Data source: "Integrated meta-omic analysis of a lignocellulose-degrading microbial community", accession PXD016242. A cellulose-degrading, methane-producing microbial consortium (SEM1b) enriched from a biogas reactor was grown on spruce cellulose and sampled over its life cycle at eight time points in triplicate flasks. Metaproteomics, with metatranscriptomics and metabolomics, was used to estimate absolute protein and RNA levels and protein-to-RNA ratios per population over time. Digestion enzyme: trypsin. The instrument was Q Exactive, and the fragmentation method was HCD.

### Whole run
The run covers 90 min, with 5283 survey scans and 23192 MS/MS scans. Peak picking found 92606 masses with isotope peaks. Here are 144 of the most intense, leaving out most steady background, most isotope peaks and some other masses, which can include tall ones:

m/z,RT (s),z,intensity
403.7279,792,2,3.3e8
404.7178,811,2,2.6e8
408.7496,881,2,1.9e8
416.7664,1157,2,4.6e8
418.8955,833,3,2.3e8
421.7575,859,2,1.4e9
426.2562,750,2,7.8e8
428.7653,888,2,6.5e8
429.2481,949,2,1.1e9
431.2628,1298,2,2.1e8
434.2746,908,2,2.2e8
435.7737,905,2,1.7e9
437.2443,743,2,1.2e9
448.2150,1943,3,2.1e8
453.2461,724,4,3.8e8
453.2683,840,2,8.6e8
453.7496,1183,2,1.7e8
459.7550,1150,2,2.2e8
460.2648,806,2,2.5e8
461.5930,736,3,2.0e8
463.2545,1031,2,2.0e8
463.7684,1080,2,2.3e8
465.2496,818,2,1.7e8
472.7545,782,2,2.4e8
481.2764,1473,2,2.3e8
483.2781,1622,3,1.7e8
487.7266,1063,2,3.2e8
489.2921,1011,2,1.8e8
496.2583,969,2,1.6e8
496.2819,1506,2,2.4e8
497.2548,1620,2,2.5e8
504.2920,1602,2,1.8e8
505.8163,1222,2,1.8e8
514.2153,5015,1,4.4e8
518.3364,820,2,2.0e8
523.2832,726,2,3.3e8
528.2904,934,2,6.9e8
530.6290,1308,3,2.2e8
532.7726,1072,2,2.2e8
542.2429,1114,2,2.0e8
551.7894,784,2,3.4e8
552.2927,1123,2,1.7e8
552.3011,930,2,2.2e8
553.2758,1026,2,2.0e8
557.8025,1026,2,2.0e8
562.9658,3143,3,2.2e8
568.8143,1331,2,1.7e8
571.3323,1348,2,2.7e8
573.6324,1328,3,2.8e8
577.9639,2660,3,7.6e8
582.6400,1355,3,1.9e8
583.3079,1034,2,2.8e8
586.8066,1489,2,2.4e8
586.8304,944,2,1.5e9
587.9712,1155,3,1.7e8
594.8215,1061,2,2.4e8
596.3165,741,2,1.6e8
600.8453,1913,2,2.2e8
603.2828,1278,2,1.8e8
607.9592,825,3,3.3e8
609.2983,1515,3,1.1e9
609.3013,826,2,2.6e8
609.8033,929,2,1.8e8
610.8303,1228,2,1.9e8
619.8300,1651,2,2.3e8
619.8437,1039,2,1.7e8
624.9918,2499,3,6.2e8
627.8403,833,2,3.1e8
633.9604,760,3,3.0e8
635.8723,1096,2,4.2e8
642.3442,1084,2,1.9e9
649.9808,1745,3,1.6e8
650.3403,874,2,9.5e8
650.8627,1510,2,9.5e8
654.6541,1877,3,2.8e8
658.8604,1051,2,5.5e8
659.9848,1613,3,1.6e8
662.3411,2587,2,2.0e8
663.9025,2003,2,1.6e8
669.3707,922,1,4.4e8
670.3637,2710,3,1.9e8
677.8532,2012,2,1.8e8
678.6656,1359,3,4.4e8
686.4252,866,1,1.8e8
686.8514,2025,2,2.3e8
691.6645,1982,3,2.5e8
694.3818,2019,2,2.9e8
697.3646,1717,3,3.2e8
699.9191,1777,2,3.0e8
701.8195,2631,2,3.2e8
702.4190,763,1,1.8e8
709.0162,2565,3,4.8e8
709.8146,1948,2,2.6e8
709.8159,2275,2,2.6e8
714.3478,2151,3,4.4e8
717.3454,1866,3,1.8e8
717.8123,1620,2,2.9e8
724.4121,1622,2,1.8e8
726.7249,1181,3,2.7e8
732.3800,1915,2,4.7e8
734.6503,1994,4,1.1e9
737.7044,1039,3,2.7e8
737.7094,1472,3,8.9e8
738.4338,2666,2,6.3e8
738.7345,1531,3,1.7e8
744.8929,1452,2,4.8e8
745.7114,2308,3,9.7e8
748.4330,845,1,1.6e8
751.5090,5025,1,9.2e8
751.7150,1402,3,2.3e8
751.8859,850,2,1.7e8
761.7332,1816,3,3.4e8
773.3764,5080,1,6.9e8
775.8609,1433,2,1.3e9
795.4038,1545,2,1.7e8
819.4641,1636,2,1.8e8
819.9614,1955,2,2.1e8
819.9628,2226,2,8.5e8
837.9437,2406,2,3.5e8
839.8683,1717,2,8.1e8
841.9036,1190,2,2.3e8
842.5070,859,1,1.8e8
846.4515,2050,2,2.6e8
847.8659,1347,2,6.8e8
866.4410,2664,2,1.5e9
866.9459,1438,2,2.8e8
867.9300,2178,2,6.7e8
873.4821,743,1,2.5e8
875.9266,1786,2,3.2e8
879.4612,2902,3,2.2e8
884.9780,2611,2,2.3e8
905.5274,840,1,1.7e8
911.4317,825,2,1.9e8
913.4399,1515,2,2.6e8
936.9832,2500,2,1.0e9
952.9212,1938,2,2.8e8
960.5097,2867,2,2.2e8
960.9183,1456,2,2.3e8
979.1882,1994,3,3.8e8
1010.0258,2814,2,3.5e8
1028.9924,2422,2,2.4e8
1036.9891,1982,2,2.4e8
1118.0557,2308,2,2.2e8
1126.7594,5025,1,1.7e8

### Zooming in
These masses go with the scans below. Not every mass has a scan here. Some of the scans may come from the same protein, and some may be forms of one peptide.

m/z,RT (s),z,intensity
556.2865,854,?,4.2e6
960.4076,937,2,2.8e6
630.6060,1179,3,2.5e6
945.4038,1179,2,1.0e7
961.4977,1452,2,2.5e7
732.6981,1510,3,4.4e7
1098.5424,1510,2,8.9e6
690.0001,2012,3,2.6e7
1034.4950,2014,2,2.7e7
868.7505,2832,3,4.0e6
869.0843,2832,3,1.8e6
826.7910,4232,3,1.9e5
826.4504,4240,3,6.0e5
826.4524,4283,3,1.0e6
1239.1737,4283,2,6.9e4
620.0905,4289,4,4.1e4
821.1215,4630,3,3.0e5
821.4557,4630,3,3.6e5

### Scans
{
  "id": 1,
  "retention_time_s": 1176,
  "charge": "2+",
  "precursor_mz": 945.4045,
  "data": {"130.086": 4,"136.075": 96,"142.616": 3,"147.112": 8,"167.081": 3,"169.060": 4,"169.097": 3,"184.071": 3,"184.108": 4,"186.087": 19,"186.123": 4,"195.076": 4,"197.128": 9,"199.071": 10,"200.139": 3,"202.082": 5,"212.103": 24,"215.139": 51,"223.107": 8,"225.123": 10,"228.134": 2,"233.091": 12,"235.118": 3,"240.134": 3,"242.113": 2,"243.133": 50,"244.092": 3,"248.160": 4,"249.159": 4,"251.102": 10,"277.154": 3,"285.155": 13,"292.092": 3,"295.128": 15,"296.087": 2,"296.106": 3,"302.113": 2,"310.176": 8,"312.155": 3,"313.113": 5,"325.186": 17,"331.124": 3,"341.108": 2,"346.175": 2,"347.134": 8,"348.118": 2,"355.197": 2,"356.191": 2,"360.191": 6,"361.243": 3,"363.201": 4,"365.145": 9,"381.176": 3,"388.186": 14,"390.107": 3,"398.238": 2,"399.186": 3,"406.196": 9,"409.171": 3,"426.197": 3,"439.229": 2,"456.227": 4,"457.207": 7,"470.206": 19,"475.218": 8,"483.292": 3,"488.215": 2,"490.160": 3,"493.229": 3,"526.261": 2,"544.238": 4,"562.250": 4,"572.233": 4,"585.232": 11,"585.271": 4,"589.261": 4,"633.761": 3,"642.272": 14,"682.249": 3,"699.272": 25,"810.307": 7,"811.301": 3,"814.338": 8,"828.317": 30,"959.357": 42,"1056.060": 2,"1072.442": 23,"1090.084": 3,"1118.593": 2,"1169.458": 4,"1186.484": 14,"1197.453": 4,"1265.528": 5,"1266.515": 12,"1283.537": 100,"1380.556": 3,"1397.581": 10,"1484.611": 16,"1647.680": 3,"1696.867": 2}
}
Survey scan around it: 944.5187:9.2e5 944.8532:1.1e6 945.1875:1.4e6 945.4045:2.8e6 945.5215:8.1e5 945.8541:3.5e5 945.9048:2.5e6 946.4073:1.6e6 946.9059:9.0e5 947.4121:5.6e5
Assignments: 147.112 y(1) +K, 310.176 y(2) +Y, 470.206 y(3) +C[+57.0215], 585.232 y(4) +D, 699.272 y(5) +N, 828.317 y(6) +E, 959.357 y(7) +M, 1072.442 y(8) +L, 1186.484 y(9) +N, 1283.537 y(10) +P, 642.272 y(10)^2+, 1397.581 y(11) +N, 1484.611 y(12) +S, 1647.680 y(13) +Y, 243.133 b(2) +EL, 406.196 b(3) +Y, 493.229 b(4) +S, 130.086 y(1)-NH3, 682.249 y(5)-NH3, 810.307 y(6)-H2O, 1169.458 y(9)-NH3, 1265.528 y(10)-H2O, 1266.515 y(10)-NH3, 633.761 y(10)-NH3^2+, 1380.556 y(11)-NH3, 225.123 b(2)-H2O, 388.186 b(3)-H2O, 475.218 b(4)-H2O, 589.261 b(5)-H2O, 215.139 a(2), 184.071 internal SN-H2O, 184.108 internal NP-CO, 200.139 internal NL-CO, 202.082 internal SN, 212.103 internal NP, 223.107 internal YS-CO, 228.134 internal NL, 233.091 internal YS-H2O, 244.092 internal EN, 249.159 internal LY-CO, 251.102 internal YS, 277.154 internal LY, 325.186 internal PNL, 347.134 internal YSN-H2O, 365.145 internal YSN, 390.107 internal NDC[+57.0215], 439.229 internal NPNL, 456.227 internal PNLM, 488.215 internal NLME, 490.160 internal MEND, 585.271 internal PNLME, 136.075 imm. Y
First choice: ELYSNPNLMENDC[+57.0215]YK
P(correct): 0.99
Source protein: Glucose-6-phosphate isomerase (pgi, A3DBX9, Acetivibrio thermocellus)

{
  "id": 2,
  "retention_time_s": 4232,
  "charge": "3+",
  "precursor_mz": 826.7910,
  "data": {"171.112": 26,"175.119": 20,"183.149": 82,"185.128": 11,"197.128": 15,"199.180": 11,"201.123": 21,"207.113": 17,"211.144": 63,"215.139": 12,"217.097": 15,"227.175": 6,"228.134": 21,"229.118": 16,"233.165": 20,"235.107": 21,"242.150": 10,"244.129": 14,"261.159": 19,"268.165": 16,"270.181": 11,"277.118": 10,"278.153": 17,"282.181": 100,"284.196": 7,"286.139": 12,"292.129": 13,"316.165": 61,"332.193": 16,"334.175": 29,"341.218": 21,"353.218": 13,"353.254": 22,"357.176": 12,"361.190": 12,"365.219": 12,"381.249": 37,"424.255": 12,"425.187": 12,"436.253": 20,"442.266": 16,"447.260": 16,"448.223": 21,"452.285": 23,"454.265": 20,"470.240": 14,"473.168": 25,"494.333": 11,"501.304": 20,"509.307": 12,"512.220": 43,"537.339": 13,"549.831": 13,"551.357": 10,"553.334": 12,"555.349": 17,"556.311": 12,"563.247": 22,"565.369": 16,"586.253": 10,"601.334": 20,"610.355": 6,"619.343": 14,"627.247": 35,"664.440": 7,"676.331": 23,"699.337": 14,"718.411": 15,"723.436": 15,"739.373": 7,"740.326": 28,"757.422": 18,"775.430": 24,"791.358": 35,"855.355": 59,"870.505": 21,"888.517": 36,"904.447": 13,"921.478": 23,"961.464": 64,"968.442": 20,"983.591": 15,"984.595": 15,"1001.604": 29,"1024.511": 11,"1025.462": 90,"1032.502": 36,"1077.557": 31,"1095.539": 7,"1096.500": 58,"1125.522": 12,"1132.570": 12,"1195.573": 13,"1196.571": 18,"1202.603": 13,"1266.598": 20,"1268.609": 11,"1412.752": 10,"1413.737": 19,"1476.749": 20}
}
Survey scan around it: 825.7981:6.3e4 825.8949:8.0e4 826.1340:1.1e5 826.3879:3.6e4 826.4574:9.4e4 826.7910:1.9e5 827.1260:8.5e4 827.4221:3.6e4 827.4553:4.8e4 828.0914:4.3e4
Assignments: 278.153 y(2) +MK, 425.187 y(3) +M[+15.9949], 512.220 y(4) +S, 627.247 y(5) +D, 740.326 y(6) +I, 855.355 y(7) +D, 968.442 y(8) +I, 1025.462 y(9) +G, 1096.500 y(10) +A, 1195.573 y(11) +V, 1266.598 y(12) +A, 1476.749 y(14) +PI, 235.107 b(2) +FS, 334.175 b(3) +V, 447.260 b(4) +L, 619.343 b(6) +TA, 718.411 b(7) +V, 775.430 b(8) +G, 888.517 b(9) +L, 1001.604 b(10) +L, 361.190 y(3)-CH4SO, 448.223 y(4)-CH4SO, 563.247 y(5)-CH4SO, 676.331 y(6)-CH4SO, 791.358 y(7)-CH4SO, 904.447 y(8)-CH4SO, 961.464 y(9)-CH4SO, 1032.502 y(10)-CH4SO, 1202.603 y(12)-CH4SO, 217.097 b(2)-H2O, 316.165 b(3)-H2O, 601.334 b(6)-H2O, 757.422 b(8)-H2O, 870.505 b(9)-H2O, 983.591 b(10)-H2O, 207.113 a(2), 228.134 internal AVG, 242.150 internal AVA, 270.181 internal VGL, 282.181 internal PIA, 284.196 internal GLL, 286.139 internal GID, 341.218 internal AVGL, 357.176 internal AGID, 381.249 internal GLLP, 452.285 internal PIAVA, 509.307 internal PIAVAG, 984.595 b(10)-H2O isotope, 1196.571 y(11) isotope
First choice: FSVLTAVGLLPIAVAGIDIDSM[+15.9949]MK isolated at M+1
P(correct): 0.90
Could also be: FSVLTAVGLLPIAVAGIDIDSMM[+15.9949]K isolated at M+1, probability 0.10
Source protein: Glucose-6-phosphate isomerase (pgi, A3DBX9, Acetivibrio thermocellus)

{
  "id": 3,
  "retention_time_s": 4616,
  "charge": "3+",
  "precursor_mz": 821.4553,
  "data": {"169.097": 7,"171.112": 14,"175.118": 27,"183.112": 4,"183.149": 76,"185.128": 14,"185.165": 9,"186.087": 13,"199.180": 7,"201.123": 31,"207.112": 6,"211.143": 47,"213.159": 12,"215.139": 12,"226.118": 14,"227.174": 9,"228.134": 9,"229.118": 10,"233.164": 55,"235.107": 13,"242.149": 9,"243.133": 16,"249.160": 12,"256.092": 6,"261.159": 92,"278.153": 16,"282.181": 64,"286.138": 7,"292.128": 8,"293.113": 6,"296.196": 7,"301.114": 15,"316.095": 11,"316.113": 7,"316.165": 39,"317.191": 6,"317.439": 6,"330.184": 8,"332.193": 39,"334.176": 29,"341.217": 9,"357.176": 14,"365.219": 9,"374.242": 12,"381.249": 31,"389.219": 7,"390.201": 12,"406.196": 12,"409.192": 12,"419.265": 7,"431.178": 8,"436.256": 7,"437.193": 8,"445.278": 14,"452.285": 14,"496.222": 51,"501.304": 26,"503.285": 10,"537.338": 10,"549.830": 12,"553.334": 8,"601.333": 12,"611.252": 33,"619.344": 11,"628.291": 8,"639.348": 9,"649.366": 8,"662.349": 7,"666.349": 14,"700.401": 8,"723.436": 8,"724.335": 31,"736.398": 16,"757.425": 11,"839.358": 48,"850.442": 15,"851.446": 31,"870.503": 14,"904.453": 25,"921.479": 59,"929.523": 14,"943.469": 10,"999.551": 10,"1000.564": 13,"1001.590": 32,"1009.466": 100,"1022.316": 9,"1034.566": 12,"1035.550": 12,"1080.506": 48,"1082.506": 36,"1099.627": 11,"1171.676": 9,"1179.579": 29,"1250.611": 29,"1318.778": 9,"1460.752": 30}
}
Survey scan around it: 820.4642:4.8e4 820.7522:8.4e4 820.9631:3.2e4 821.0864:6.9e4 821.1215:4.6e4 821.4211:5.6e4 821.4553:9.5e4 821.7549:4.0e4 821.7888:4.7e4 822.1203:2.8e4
Assignments: 278.153 y(2) +MK, 409.192 y(3) +M, 496.222 y(4) +S, 611.252 y(5) +D, 724.335 y(6) +I, 839.358 y(7) +D, 1009.466 y(9) +GI, 1080.506 y(10) +A, 1179.579 y(11) +V, 1250.611 y(12) +A, 1460.752 y(14) +PI, 235.107 b(2) +FS, 334.176 b(3) +V, 619.344 b(6) +LTA, 1001.590 b(10), 316.165 b(3)-H2O, 601.333 b(6)-H2O, 700.401 b(7)-H2O, 757.425 b(8)-H2O, 870.503 b(9)-H2O, 207.112 a(2), 228.134 internal AVG, 242.149 internal AVA, 282.181 internal PIA, 286.138 internal GID, 341.217 internal AVGL, 357.176 internal AGID, 381.249 internal GLLP, 431.178 internal DIDS, 452.285 internal PIAVA
First choice: FSVLTAVGLLPIAVAGIDIDSMMK isolated at M+1
P(correct): 0.99
Source protein: Glucose-6-phosphate isomerase (pgi, A3DBX9, Acetivibrio thermocellus)

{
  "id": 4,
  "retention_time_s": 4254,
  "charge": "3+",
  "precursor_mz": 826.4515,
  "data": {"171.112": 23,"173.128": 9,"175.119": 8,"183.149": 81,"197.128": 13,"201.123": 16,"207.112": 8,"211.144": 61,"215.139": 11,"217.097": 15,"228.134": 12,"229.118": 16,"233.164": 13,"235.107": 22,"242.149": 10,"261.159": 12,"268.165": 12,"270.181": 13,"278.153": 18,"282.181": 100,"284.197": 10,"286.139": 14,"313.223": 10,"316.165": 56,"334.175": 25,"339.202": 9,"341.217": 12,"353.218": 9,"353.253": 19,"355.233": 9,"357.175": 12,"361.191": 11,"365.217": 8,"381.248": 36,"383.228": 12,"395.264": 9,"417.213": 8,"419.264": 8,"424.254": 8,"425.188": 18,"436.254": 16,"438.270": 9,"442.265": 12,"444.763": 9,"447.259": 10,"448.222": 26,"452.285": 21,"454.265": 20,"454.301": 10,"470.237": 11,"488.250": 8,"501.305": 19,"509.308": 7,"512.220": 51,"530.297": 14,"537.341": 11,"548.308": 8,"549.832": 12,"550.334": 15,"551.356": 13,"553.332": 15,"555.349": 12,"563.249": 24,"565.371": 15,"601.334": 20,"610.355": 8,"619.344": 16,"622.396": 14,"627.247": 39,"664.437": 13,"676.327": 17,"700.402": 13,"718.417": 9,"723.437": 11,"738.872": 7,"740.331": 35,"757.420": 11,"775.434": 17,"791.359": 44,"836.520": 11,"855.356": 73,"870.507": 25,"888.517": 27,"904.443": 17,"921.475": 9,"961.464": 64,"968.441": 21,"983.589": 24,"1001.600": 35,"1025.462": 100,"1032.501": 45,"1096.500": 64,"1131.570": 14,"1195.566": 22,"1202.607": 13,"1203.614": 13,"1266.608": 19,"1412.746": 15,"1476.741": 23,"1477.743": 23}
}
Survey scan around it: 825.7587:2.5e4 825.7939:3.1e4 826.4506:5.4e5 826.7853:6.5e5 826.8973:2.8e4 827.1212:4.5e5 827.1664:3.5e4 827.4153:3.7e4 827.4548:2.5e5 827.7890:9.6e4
Assignments: 278.153 y(2) +MK, 425.188 y(3) +M[+15.9949], 512.220 y(4) +S, 627.247 y(5) +D, 740.331 y(6) +I, 855.356 y(7) +D, 968.441 y(8) +I, 1025.462 y(9) +G, 1096.500 y(10) +A, 1195.566 y(11) +V, 1266.608 y(12) +A, 1476.741 y(14) +PI, 738.872 y(14)^2+, 235.107 b(2) +FS, 334.175 b(3) +V, 447.259 b(4) +L, 548.308 b(5) +T, 619.344 b(6) +A, 718.417 b(7) +V, 775.434 b(8) +G, 888.517 b(9) +L, 1001.600 b(10) +L, 361.191 y(3)-CH4SO, 448.222 y(4)-CH4SO, 563.249 y(5)-CH4SO, 791.359 y(7)-CH4SO, 904.443 y(8)-CH4SO, 961.464 y(9)-CH4SO, 1032.501 y(10)-CH4SO, 1131.570 y(11)-CH4SO, 1202.607 y(12)-CH4SO, 1412.746 y(14)-CH4SO, 217.097 b(2)-H2O, 316.165 b(3)-H2O, 530.297 b(5)-H2O, 601.334 b(6)-H2O, 700.402 b(7)-H2O, 757.420 b(8)-H2O, 870.507 b(9)-H2O, 983.589 b(10)-H2O, 207.112 a(2), 419.264 a(4), 171.112 internal AV, 183.149 internal LP-CO, 197.128 internal LT-H2O, 201.123 internal ID-CO, 211.144 internal LP, 215.139 internal LT, 228.134 internal AVG, 229.118 internal ID, 242.149 internal AVA, 270.181 internal VGL, 282.181 internal PIA, 284.197 internal GLL, 286.139 internal GID, 341.217 internal AVGL, 355.233 internal IAVA, 357.175 internal AGID, 381.248 internal GLLP, 395.264 internal LPIA, 452.285 internal PIAVA, 509.308 internal PIAVAG, 1203.614 y(12)-CH4SO isotope, 1477.743 y(14) isotope
First choice: FSVLTAVGLLPIAVAGIDIDSM[+15.9949]MK
P(correct): 0.90
Could also be: FSVLTAVGLLPIAVAGIDIDSMM[+15.9949]K, probability 0.05
Source protein: Glucose-6-phosphate isomerase (pgi, A3DBX9, Acetivibrio thermocellus)

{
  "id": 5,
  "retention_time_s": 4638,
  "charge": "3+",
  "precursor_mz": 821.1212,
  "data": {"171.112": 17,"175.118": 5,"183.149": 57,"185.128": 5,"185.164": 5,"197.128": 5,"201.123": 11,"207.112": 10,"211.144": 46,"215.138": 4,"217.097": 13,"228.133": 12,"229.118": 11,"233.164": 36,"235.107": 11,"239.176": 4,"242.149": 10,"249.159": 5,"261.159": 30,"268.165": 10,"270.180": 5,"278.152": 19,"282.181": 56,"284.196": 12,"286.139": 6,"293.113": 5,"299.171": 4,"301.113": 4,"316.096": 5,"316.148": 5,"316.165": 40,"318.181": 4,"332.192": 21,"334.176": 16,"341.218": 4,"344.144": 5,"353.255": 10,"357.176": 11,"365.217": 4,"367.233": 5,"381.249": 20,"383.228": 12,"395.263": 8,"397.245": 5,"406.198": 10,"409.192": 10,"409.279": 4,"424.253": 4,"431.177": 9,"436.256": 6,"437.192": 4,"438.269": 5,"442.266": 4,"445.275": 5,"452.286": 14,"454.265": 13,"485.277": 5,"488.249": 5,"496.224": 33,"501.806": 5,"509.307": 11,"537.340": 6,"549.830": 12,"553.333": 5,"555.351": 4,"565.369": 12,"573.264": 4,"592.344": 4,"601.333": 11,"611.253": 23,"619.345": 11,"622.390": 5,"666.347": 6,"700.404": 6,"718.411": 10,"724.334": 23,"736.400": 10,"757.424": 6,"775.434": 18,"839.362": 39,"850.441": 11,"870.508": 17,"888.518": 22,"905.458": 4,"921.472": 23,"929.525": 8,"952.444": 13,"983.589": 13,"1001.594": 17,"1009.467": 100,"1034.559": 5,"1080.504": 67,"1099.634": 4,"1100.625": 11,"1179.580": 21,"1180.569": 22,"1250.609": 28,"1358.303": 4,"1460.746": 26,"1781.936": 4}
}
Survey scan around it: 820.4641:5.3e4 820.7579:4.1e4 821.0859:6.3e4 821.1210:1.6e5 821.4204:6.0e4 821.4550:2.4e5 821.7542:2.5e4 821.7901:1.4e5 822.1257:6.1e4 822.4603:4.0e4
Against scan 4, this peptide measures about 15.99 Da lighter. Recurring here: that scan's b(2), b(3), b(6), b(7), b(8), b(9), b(10) and y(2). Shifted by that mass: that scan's y(3) to 409.192, y(4) to 496.224, y(5) to 611.253, y(6) to 724.334, y(7) to 839.362.
Assignments: 278.152 y(2) +MK, 409.192 y(3) +M, 496.224 y(4) +S, 611.253 y(5) +D, 724.334 y(6) +I, 839.362 y(7) +D, 952.444 y(8) +I, 1009.467 y(9) +G, 1080.504 y(10) +A, 1179.580 y(11) +V, 1250.609 y(12) +A, 1460.746 y(14) +PI, 235.107 b(2) +FS, 334.176 b(3) +V, 619.345 b(6) +LTA, 718.411 b(7) +V, 775.434 b(8) +G, 888.518 b(9) +L, 1001.594 b(10) +L, 217.097 b(2)-H2O, 316.165 b(3)-H2O, 601.333 b(6)-H2O, 700.404 b(7)-H2O, 757.424 b(8)-H2O, 870.508 b(9)-H2O, 983.589 b(10)-H2O, 207.112 a(2), 171.112 internal AV, 183.149 internal LP-CO, 185.128 internal IA, 197.128 internal LT-H2O, 201.123 internal ID-CO, 211.144 internal LP, 215.138 internal LT, 228.133 internal AVG, 229.118 internal ID, 242.149 internal AVA, 270.180 internal VGL, 282.181 internal PIA, 284.196 internal GLL, 286.139 internal GID, 299.171 internal AVAG, 316.148 internal IDS, 341.218 internal AVGL, 344.144 internal DID, 357.176 internal AGID, 381.249 internal GLLP, 395.263 internal LPIA, 431.177 internal DIDS, 452.286 internal PIAVA, 509.307 internal PIAVAG
First choice: FSVLTAVGLLPIAVAGIDIDSMMK
P(correct): 0.99
Source protein: Glucose-6-phosphate isomerase (pgi, A3DBX9, Acetivibrio thermocellus)

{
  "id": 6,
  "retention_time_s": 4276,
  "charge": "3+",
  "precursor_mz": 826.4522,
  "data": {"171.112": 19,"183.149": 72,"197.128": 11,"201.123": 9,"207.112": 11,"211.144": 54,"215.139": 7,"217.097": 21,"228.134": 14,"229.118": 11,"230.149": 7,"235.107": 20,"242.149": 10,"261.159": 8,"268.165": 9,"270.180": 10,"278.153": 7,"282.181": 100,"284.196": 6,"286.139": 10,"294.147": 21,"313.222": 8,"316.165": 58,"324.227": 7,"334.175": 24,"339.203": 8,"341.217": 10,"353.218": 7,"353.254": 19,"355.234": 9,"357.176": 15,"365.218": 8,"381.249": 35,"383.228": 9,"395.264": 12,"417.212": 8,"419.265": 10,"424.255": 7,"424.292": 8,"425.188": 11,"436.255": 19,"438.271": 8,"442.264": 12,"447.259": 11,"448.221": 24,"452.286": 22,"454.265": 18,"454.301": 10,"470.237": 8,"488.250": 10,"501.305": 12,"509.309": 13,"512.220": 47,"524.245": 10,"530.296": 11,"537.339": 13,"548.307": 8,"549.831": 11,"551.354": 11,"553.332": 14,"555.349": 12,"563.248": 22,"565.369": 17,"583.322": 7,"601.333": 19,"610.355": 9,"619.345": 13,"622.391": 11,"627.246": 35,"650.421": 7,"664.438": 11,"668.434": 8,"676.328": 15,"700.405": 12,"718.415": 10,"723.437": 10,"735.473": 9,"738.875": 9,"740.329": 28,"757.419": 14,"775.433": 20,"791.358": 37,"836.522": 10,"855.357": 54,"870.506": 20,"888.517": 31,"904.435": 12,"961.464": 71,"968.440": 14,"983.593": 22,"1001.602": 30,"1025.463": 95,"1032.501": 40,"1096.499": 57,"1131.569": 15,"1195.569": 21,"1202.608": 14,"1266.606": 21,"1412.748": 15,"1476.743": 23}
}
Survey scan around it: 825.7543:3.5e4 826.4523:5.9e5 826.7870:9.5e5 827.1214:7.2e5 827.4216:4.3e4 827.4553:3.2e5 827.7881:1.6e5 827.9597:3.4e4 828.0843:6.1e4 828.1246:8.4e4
The same precursor as scan 4 and at about the same time. A modification may sit on another residue here, which would move the fragments between the two sites. Recurring here: that scan's y(7), y(8), y(9), y(10), y(11), y(12), y(14) and y(14)^2+.
Assignments: 294.147 y(2) +M[+15.9949]K, 425.188 y(3) +M, 512.220 y(4) +S, 627.246 y(5) +D, 740.329 y(6) +I, 855.357 y(7) +D, 968.440 y(8) +I, 1025.463 y(9) +G, 1096.499 y(10) +A, 1195.569 y(11) +V, 1266.606 y(12) +A, 1476.743 y(14) +PI, 738.875 y(14)^2+, 235.107 b(2) +FS, 334.175 b(3) +V, 447.259 b(4) +L, 548.307 b(5) +T, 619.345 b(6) +A, 718.415 b(7) +V, 775.433 b(8) +G, 888.517 b(9) +L, 1001.602 b(10) +L, 230.149 y(2)-CH4SO, 448.221 y(4)-CH4SO, 563.248 y(5)-CH4SO, 676.328 y(6)-CH4SO, 791.358 y(7)-CH4SO, 961.464 y(9)-CH4SO, 1032.501 y(10)-CH4SO, 1131.569 y(11)-CH4SO, 1202.608 y(12)-CH4SO, 1412.748 y(14)-CH4SO, 217.097 b(2)-H2O, 316.165 b(3)-H2O, 530.296 b(5)-H2O, 601.333 b(6)-H2O, 700.405 b(7)-H2O, 757.419 b(8)-H2O, 870.506 b(9)-H2O, 983.593 b(10)-H2O, 207.112 a(2), 419.265 a(4), 171.112 internal AV, 183.149 internal LP-CO, 197.128 internal LT-H2O, 201.123 internal ID-CO, 211.144 internal LP, 215.139 internal LT, 228.134 internal AVG, 229.118 internal ID, 242.149 internal AVA, 270.180 internal VGL, 282.181 internal PIA, 284.196 internal GLL, 286.139 internal GID, 324.227 internal LLP, 341.217 internal AVGL, 355.234 internal IAVA, 357.176 internal AGID, 381.249 internal GLLP, 395.264 internal LPIA, 452.286 internal PIAVA, 509.309 internal PIAVAG
First choice: FSVLTAVGLLPIAVAGIDIDSMM[+15.9949]K
P(correct): 0.65
Could also be: FSVLTAVGLLPIAVAGIDIDSM[+15.9949]MK, probability 0.35
Source protein: Glucose-6-phosphate isomerase (pgi, A3DBX9, Acetivibrio thermocellus)

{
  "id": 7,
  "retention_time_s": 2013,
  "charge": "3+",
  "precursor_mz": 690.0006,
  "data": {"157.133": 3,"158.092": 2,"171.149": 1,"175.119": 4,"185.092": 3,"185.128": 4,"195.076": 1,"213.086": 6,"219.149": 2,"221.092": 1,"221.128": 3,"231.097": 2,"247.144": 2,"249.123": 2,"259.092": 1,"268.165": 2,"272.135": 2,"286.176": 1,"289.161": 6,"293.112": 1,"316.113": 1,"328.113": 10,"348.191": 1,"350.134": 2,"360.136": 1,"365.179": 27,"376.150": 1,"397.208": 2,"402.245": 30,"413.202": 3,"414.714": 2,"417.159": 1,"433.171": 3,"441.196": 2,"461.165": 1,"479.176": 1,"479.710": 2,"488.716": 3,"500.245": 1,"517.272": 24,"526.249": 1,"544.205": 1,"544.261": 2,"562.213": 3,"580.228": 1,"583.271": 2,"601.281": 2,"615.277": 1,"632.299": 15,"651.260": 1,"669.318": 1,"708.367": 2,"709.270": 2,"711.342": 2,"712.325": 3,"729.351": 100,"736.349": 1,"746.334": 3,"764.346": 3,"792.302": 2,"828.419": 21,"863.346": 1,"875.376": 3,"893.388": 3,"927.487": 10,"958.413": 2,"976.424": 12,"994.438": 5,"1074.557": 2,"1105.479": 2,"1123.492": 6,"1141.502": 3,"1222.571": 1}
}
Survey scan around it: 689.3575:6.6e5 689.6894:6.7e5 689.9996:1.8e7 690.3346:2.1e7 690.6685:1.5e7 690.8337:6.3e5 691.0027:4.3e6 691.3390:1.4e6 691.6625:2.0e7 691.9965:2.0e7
Assignments: 175.119 y(1) +R, 289.161 y(3) +GG, 402.245 y(4) +I, 517.272 y(5) +D, 632.299 y(6) +D, 729.351 y(7) +P, 365.179 y(7)^2+, 828.419 y(8) +V, 414.714 y(8)^2+, 927.487 y(9) +V, 1074.557 y(10) +F, 185.128 b(2) +LA, 286.176 b(3) +T, 544.261 b(5) +EE, 601.281 b(6) +G, 764.346 b(7) +Y, 893.388 b(8) +E, 994.438 b(9) +T, 1141.502 b(10) +F, 158.092 y(1)-NH3, 272.135 y(3)-NH3, 500.245 y(5)-NH3, 615.277 y(6)-NH3, 711.342 y(7)-H2O, 712.325 y(7)-NH3, 268.165 b(3)-H2O, 397.208 b(4)-H2O, 526.249 b(5)-H2O, 583.271 b(6)-H2O, 746.334 b(7)-H2O, 875.376 b(8)-H2O, 976.424 b(9)-H2O, 1123.492 b(10)-H2O, 1222.571 b(11)-H2O, 157.133 a(2), 736.349 a(7), 185.092 internal PD-CO, 213.086 internal PD, 219.149 internal FV-CO, 221.092 internal GY, 221.128 internal TF-CO, 231.097 internal TE, 247.144 internal FV, 249.123 internal TF, 259.092 internal EE, 293.112 internal YE, 316.113 internal EEG, 328.113 internal PDD, 348.191 internal TFV, 350.134 internal EGY, 417.159 internal TEEG, 441.196 internal PDDI, 479.176 internal EEGY
First choice: LATEEGYETFVVPDDIGGR
P(correct): 0.99
Source protein: Glucose-6-phosphate isomerase (pgi, A3DBX9, Acetivibrio thermocellus)

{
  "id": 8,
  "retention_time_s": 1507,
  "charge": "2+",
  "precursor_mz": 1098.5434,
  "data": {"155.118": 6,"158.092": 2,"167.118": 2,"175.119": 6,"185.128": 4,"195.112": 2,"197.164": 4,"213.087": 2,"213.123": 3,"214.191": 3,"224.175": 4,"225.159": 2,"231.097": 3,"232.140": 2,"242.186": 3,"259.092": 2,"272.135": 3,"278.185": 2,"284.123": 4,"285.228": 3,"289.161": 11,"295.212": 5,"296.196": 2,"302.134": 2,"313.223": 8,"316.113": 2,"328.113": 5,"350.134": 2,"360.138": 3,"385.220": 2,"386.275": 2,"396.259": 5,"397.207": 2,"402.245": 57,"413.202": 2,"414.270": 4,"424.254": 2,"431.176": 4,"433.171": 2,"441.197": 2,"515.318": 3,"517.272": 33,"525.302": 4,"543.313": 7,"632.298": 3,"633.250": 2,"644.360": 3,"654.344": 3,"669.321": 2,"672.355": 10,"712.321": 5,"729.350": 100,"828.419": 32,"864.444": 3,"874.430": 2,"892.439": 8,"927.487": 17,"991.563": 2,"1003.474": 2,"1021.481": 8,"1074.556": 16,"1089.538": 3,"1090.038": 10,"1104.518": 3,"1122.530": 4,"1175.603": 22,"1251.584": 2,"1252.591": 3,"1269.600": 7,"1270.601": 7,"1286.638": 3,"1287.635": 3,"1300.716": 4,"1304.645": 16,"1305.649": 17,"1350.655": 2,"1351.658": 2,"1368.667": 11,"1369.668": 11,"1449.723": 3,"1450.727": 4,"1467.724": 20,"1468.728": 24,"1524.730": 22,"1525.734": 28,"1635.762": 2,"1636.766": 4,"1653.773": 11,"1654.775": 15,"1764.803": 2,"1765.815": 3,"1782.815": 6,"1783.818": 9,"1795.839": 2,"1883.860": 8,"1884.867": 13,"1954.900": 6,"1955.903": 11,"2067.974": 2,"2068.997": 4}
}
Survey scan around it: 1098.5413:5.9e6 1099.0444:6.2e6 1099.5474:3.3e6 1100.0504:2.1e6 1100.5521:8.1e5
Against scan 7, the neutral mass is about 128.09 Da heavier. Recurring here: that scan's y(3), y(4), y(5), y(6), y(7), y(8), y(9) and y(10). Moved by the same mass: scan 7's b(2) to 313.223 (b(3) here), b(3) to 414.270 (b(4) here), b(5) to 672.355 (b(6) here), b(7) to 892.439 (b(8) here), b(8) to 1021.481 (b(9) here).
Assignments: 175.119 y(1) +R, 232.140 y(2) +G, 289.161 y(3) +G, 402.245 y(4) +I, 517.272 y(5) +D, 632.298 y(6) +D, 729.350 y(7) +P, 828.419 y(8) +V, 927.487 y(9) +V, 1074.556 y(10) +F, 1175.603 y(11) +T, 1304.645 y(12) +E, 1524.730 y(14) +GY, 1653.773 y(15) +E, 1782.815 y(16) +E, 1883.860 y(17) +T, 1954.900 y(18) +A, 2067.974 y(19) +L, 242.186 b(2) +KL, 313.223 b(3) +A, 414.270 b(4) +T, 543.313 b(5) +E, 672.355 b(6) +E, 892.439 b(8) +GY, 1021.481 b(9) +E, 1122.530 b(10) +T, 1269.600 b(11) +F, 1368.667 b(12) +V, 1467.724 b(13) +V, 158.092 y(1)-NH3, 272.135 y(3)-NH3, 385.220 y(4)-NH3, 712.321 y(7)-NH3, 1286.638 y(12)-H2O, 1635.762 y(15)-H2O, 1764.803 y(16)-H2O, 224.175 b(2)-H2O, 225.159 b(2)-NH3, 295.212 b(3)-H2O, 296.196 b(3)-NH3, 396.259 b(4)-H2O, 525.302 b(5)-H2O, 654.344 b(6)-H2O, 874.430 b(8)-H2O, 1003.474 b(9)-H2O, 1104.518 b(10)-H2O, 1251.584 b(11)-H2O, 1350.655 b(12)-H2O, 1449.723 b(13)-H2O, 214.191 a(2), 285.228 a(3), 386.275 a(4), 515.318 a(5), 644.360 a(6), 864.444 a(8), 1089.538 prec-H2O^2+, 1090.038 prec-NH3^2+, 185.128 internal LA, 213.087 internal PD, 231.097 internal TE, 259.092 internal EE, 284.123 internal ATE-H2O, 302.134 internal ATE, 316.113 internal EEG, 328.113 internal PDD, 350.134 internal EGY, 360.138 internal TEE, 431.176 internal ATEE, 441.197 internal PDDI, 1252.591 b(11)-H2O isotope, 1270.601 b(11) isotope, 1287.635 y(12)-H2O isotope, 1305.649 y(12) isotope, 1351.658 b(12)-H2O isotope, 1369.668 b(12) isotope, 1450.727 b(13)-H2O isotope, 1468.728 b(13) isotope, 1525.734 y(14) isotope, 1636.766 y(15)-H2O isotope, 1654.775 y(15) isotope, 1765.815 y(16)-H2O isotope, 1783.818 y(16) isotope, 1884.867 y(17) isotope, 1955.903 y(18) isotope
First choice: KLATEEGYETFVVPDDIGGR
P(correct): 0.99
Source protein: Glucose-6-phosphate isomerase (pgi, A3DBX9, Acetivibrio thermocellus)

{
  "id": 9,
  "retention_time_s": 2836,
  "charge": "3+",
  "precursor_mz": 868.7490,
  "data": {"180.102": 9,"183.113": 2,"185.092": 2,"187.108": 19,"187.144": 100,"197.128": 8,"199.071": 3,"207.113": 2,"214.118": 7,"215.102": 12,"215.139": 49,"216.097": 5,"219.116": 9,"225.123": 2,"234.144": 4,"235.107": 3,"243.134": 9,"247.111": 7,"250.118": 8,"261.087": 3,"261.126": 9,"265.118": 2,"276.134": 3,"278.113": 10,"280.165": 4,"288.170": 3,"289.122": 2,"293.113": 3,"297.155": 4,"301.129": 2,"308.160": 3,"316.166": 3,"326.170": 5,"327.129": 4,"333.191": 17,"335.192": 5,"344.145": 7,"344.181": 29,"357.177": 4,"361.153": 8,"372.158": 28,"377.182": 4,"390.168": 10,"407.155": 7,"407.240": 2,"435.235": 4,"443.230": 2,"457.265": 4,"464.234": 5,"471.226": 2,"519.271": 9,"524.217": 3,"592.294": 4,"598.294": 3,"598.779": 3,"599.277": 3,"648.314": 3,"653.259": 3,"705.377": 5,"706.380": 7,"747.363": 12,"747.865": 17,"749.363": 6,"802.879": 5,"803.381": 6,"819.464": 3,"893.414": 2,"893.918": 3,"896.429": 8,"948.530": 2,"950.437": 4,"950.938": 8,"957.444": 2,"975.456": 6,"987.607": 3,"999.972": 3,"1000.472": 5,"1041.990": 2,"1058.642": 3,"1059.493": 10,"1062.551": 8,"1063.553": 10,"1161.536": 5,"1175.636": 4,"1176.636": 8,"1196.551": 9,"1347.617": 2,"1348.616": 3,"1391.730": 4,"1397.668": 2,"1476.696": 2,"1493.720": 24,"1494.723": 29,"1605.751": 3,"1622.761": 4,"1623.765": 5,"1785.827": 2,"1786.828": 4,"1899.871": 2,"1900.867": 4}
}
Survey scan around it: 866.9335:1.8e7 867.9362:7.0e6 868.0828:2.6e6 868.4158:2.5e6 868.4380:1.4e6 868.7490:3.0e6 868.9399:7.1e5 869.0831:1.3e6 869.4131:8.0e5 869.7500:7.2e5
Assignments: 333.191 y(2) +WK, 519.271 y(3) +W, 648.314 y(4) +E, 749.363 y(5) +T, 896.429 y(6) +F, 1059.493 y(7) +Y, 1196.551 y(8) +H, 598.779 y(8)^2+, 1493.720 y(11) +PSL, 747.363 y(11)^2+, 1622.761 y(12) +E, 1785.827 y(13) +Y, 893.414 y(13)^2+, 1899.871 y(14) +N, 950.437 y(14)^2+, 999.972 y(15)^2+ +V, 215.139 b(2) +TI, 344.181 b(3) +E, 457.265 b(4) +I, 316.166 y(2)-NH3, 1476.696 y(11)-NH3, 802.879 y(12)-H2O^2+, 197.128 b(2)-H2O, 326.170 b(3)-H2O, 187.144 a(2), 185.092 internal PS, 214.118 internal VN, 219.116 internal M[+15.9949]V-CO, 225.123 internal IE-H2O, 243.134 internal IE, 247.111 internal M[+15.9949]V, 250.118 internal NY-CO, 261.126 internal IM[+15.9949], 265.118 internal YE-CO, 278.113 internal NY, 293.113 internal YE, 301.129 internal HY, 361.153 internal M[+15.9949]VN, 372.158 internal EIM[+15.9949]-H2O, 377.182 internal VNY, 390.168 internal EIM[+15.9949], 407.155 internal NYE, 435.235 internal PSLH, 524.217 internal M[+15.9949]VNY, 598.294 internal PSLHY, 599.277 y(8)^2+ isotope, 747.865 y(11)^2+ isotope, 803.381 y(12)-H2O^2+ isotope, 893.918 y(13)^2+ isotope, 950.938 y(14)^2+ isotope, 1000.472 y(15)^2+ isotope, 1494.723 y(11) isotope, 1623.765 y(12) isotope, 1786.828 y(13) isotope, 1900.867 y(14) isotope
First choice: TIEIM[+15.9949]VNYEPSLHYFTEWWK isolated at M+2
P(correct): 0.98
Source protein: Glucose-6-phosphate isomerase (pgi, A3DBX9, Acetivibrio thermocellus)

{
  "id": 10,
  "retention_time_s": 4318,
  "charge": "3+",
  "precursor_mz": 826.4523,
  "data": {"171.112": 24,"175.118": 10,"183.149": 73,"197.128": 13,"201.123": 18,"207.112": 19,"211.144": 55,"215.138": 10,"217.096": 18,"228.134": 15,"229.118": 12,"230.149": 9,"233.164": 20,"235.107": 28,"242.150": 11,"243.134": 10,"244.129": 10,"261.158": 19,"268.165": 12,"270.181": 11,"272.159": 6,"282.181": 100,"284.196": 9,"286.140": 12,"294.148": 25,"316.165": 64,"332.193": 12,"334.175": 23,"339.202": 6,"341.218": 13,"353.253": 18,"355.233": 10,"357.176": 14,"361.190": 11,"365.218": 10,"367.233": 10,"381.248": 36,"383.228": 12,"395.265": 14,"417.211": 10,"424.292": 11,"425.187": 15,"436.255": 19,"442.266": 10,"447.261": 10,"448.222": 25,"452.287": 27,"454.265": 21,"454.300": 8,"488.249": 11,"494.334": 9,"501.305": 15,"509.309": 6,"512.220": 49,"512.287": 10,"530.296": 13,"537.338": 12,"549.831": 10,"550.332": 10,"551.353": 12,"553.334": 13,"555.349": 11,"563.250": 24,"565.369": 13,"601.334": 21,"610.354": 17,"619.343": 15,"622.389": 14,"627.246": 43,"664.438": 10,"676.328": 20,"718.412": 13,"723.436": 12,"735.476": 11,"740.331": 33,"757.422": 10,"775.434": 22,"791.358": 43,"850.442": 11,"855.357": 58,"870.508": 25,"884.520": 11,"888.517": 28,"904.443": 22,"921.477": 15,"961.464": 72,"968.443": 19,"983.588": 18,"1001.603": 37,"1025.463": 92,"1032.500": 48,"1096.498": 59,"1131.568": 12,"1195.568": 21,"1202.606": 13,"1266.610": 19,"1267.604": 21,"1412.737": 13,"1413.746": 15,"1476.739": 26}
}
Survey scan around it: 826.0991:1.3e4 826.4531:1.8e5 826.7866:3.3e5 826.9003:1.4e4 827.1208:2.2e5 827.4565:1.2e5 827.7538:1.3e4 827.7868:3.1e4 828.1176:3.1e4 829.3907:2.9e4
Same precursor as scan 4. A modification may sit on another residue here, which would move the fragments between the two sites. Shared peaks include scan 4's y(6), y(7), y(8), y(9), y(10), y(11), y(12) and y(14).
Assignments: 294.148 y(2) +M[+15.9949]K, 425.187 y(3) +M, 512.220 y(4) +S, 627.246 y(5) +D, 740.331 y(6) +I, 855.357 y(7) +D, 968.443 y(8) +I, 1025.463 y(9) +G, 1096.498 y(10) +A, 1195.568 y(11) +V, 1266.610 y(12) +A, 1476.739 y(14) +PI, 235.107 b(2) +FS, 334.175 b(3) +V, 447.261 b(4) +L, 619.343 b(6) +TA, 718.412 b(7) +V, 775.434 b(8) +G, 888.517 b(9) +L, 1001.603 b(10) +L, 230.149 y(2)-CH4SO, 361.190 y(3)-CH4SO, 448.222 y(4)-CH4SO, 563.250 y(5)-CH4SO, 676.328 y(6)-CH4SO, 791.358 y(7)-CH4SO, 904.443 y(8)-CH4SO, 961.464 y(9)-CH4SO, 1032.500 y(10)-CH4SO, 1131.568 y(11)-CH4SO, 1202.606 y(12)-CH4SO, 1412.737 y(14)-CH4SO, 217.096 b(2)-H2O, 316.165 b(3)-H2O, 530.296 b(5)-H2O, 601.334 b(6)-H2O, 757.422 b(8)-H2O, 870.508 b(9)-H2O, 983.588 b(10)-H2O, 207.112 a(2), 228.134 internal AVG, 242.150 internal AVA, 270.181 internal VGL, 272.159 internal TAV, 282.181 internal PIA, 284.196 internal GLL, 286.140 internal GID, 341.218 internal AVGL, 355.233 internal IAVA, 357.176 internal AGID, 381.248 internal GLLP, 395.265 internal LPIA, 452.287 internal PIAVA, 509.309 internal PIAVAG, 1267.604 y(12) isotope, 1413.746 y(14)-CH4SO isotope
First choice: FSVLTAVGLLPIAVAGIDIDSMM[+15.9949]K
P(correct): 0.95
Source protein: Glucose-6-phosphate isomerase (pgi, A3DBX9, Acetivibrio thermocellus)

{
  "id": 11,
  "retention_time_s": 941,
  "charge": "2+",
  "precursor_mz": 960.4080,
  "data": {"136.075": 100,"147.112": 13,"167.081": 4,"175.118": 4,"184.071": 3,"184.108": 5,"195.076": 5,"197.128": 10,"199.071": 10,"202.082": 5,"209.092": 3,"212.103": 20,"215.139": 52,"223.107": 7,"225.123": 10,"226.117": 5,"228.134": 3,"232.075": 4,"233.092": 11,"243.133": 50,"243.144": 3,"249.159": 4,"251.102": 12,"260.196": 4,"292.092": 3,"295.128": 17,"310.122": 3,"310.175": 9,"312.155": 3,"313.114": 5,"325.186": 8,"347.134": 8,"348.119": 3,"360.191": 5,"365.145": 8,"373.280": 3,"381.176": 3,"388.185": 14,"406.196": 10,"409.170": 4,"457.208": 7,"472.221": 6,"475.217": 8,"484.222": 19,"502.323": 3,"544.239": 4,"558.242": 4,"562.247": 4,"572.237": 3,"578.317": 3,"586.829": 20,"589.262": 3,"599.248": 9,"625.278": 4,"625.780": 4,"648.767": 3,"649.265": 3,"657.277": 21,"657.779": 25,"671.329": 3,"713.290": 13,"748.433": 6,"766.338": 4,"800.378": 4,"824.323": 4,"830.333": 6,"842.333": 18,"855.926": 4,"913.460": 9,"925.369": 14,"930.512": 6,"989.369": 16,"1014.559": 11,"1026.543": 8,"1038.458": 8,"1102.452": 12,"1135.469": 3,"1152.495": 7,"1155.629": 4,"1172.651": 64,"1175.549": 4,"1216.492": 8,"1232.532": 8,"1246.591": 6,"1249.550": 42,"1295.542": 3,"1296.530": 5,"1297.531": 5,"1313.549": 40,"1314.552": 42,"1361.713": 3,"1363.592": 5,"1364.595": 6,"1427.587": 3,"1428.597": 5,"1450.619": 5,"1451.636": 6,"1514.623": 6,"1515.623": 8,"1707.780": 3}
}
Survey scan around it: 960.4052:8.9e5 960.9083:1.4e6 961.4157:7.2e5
Compared with scan 1, the neutral mass is about 30.01 Da heavier. Recurring here: scan 1's b(2), b(3), y(1) and y(2). Moved by the same mass, divided by the ion's charge: scan 1's y(7) to 989.369, y(8) to 1102.452, y(9) to 1216.492, y(10) to 1313.549, y(10)^2+ to 657.277.
Assignments: 147.112 y(1) +K, 310.175 y(2) +Y, 484.222 y(3) +C[+71.0371], 599.248 y(4) +D, 713.290 y(5) +N, 842.333 y(6) +E, 989.369 y(7) +M[+15.9949], 1102.452 y(8) +L, 1216.492 y(9) +N, 1313.549 y(10) +P, 657.277 y(10)^2+, 1427.587 y(11) +N, 1514.623 y(12) +S, 243.133 b(2) +EL, 406.196 b(3) +Y, 824.323 y(6)-H2O, 925.369 y(7)-CH4SO, 1038.458 y(8)-CH4SO, 1152.495 y(9)-CH4SO, 1249.550 y(10)-CH4SO, 1295.542 y(10)-H2O, 1296.530 y(10)-NH3, 625.278 y(10)-CH4SO^2+, 648.767 y(10)-NH3^2+, 1363.592 y(11)-CH4SO, 1450.619 y(12)-CH4SO, 830.333 y(13)-H2O^2+, 225.123 b(2)-H2O, 388.185 b(3)-H2O, 475.217 b(4)-H2O, 589.262 b(5)-H2O, 215.139 a(2), 184.071 internal SN-H2O, 184.108 internal NP-CO, 202.082 internal SN, 212.103 internal NP, 223.107 internal YS-CO, 228.134 internal NL, 233.092 internal YS-H2O, 251.102 internal YS, 325.186 internal PNL, 347.134 internal YSN-H2O, 365.145 internal YSN, 472.221 internal PNLM[+15.9949], 136.075 imm. Y, 625.780 y(10)-CH4SO^2+ isotope, 649.265 y(10)-NH3^2+ isotope, 657.779 y(10)^2+ isotope, 1297.531 y(10)-NH3 isotope, 1314.552 y(10) isotope, 1364.595 y(11)-CH4SO isotope, 1428.597 y(11) isotope, 1515.623 y(12) isotope
First choice: ELYSNPNLM[+15.9949]ENDC[+71.0371]YK
P(correct): 0.90
Source protein: Glucose-6-phosphate isomerase (pgi, A3DBX9, Acetivibrio thermocellus)

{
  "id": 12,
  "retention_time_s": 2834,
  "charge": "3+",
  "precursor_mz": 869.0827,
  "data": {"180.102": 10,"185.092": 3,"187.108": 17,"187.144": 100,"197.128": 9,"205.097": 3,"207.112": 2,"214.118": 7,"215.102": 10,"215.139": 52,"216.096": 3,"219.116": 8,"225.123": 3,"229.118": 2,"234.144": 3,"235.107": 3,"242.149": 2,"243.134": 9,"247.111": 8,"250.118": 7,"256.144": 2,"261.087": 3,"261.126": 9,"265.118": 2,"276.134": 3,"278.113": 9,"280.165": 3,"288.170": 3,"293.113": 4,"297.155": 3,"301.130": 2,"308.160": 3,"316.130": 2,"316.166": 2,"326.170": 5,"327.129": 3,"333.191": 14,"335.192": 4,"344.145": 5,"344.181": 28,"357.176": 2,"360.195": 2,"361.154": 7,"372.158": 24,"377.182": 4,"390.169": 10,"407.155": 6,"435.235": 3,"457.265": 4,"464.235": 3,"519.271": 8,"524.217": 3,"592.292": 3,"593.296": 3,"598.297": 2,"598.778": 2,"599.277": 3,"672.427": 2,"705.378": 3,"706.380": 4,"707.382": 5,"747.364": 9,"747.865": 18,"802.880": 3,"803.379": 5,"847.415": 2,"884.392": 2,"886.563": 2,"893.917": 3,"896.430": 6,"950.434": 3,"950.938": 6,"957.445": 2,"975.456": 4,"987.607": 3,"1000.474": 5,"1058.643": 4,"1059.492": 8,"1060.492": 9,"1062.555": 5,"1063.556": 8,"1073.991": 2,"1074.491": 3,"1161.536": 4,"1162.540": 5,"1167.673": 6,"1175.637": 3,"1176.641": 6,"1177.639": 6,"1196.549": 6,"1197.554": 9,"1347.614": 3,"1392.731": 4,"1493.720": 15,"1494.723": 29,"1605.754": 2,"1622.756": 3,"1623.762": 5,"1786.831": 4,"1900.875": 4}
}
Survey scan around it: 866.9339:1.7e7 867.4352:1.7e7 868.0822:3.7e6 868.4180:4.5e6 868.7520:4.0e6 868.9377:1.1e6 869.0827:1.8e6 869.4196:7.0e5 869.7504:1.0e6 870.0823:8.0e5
Assignments: 333.191 y(2) +WK, 519.271 y(3) +W, 896.430 y(6) +FTE, 1059.492 y(7) +Y, 1196.549 y(8) +H, 598.778 y(8)^2+, 1493.720 y(11) +PSL, 747.364 y(11)^2+, 1622.756 y(12) +E, 950.938 y(14)^2+ +N[+0.9840]Y, 1073.991 y(16)^2+ +M[+15.9949]V, 215.139 b(2) +TI, 344.181 b(3) +E, 457.265 b(4) +I, 316.166 y(2)-NH3, 802.880 y(12)-H2O^2+, 197.128 b(2)-H2O, 326.170 b(3)-H2O, 187.144 a(2), 185.092 internal PS, 187.108 internal VN[+0.9840]-CO, 215.102 internal VN[+0.9840], 219.116 internal M[+15.9949]V-CO, 225.123 internal IE-H2O, 243.134 internal IE, 247.111 internal M[+15.9949]V, 261.126 internal IM[+15.9949], 265.118 internal YE-CO, 293.113 internal YE, 301.130 internal HY, 316.130 internal EW, 360.195 internal IM[+15.9949]V, 372.158 internal EIM[+15.9949]-H2O, 390.169 internal EIM[+15.9949], 435.235 internal PSLH, 598.297 internal PSLHY, 599.277 y(8)^2+ isotope, 747.865 y(11)^2+ isotope, 803.379 y(12)-H2O^2+ isotope, 1060.492 y(7) isotope, 1074.491 y(16)^2+ isotope, 1197.554 y(8) isotope, 1494.723 y(11) isotope, 1623.762 y(12) isotope
First choice: TIEIM[+15.9949]VN[+0.9840]YEPSLHYFTEWWK isolated at M+2
P(correct): 0.75
Could also be: TIEIM[+15.9949]VNYEPSLHYFTEWWK isolated at M+3, probability 0.15
Source protein: Glucose-6-phosphate isomerase (pgi, A3DBX9, Acetivibrio thermocellus)

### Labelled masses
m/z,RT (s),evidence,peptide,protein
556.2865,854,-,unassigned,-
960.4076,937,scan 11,ELYSNPNLM[+15.9949]ENDC[+71.0371]YK,pgi
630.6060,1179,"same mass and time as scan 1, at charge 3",ELYSNPNLMENDC[+57.0215]YK,pgi
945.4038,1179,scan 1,ELYSNPNLMENDC[+57.0215]YK,pgi
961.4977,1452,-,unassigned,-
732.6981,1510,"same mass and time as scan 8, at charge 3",KLATEEGYETFVVPDDIGGR,pgi
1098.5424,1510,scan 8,KLATEEGYETFVVPDDIGGR,pgi
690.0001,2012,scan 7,LATEEGYETFVVPDDIGGR,pgi
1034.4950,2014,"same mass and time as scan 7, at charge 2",LATEEGYETFVVPDDIGGR,pgi
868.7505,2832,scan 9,TIEIM[+15.9949]VNYEPSLHYFTEWWK isolated at M+2,pgi
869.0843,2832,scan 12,TIEIM[+15.9949]VN[+0.9840]YEPSLHYFTEWWK isolated at M+2 (uncertain),pgi
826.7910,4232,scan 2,FSVLTAVGLLPIAVAGIDIDSM[+15.9949]MK isolated at M+1 (site uncertain),pgi
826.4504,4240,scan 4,FSVLTAVGLLPIAVAGIDIDSM[+15.9949]MK (site uncertain),pgi
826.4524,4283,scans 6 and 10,FSVLTAVGLLPIAVAGIDIDSMM[+15.9949]K,pgi
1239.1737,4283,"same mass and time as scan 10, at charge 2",FSVLTAVGLLPIAVAGIDIDSMM[+15.9949]K,pgi
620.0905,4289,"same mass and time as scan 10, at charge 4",FSVLTAVGLLPIAVAGIDIDSMM[+15.9949]K,pgi
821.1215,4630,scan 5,FSVLTAVGLLPIAVAGIDIDSMMK,pgi
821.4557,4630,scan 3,FSVLTAVGLLPIAVAGIDIDSMMK isolated at M+1,pgi

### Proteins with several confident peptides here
- Scans 1, 2, 3, 4, 5, 6, 7, 8, 9, 10, 11 and 12: 5 peptides of Glucose-6-phosphate isomerase (pgi, A3DBX9, Acetivibrio thermocellus). These scans cover residues 188-231, 238-252 and 266-285 of its 448 residues.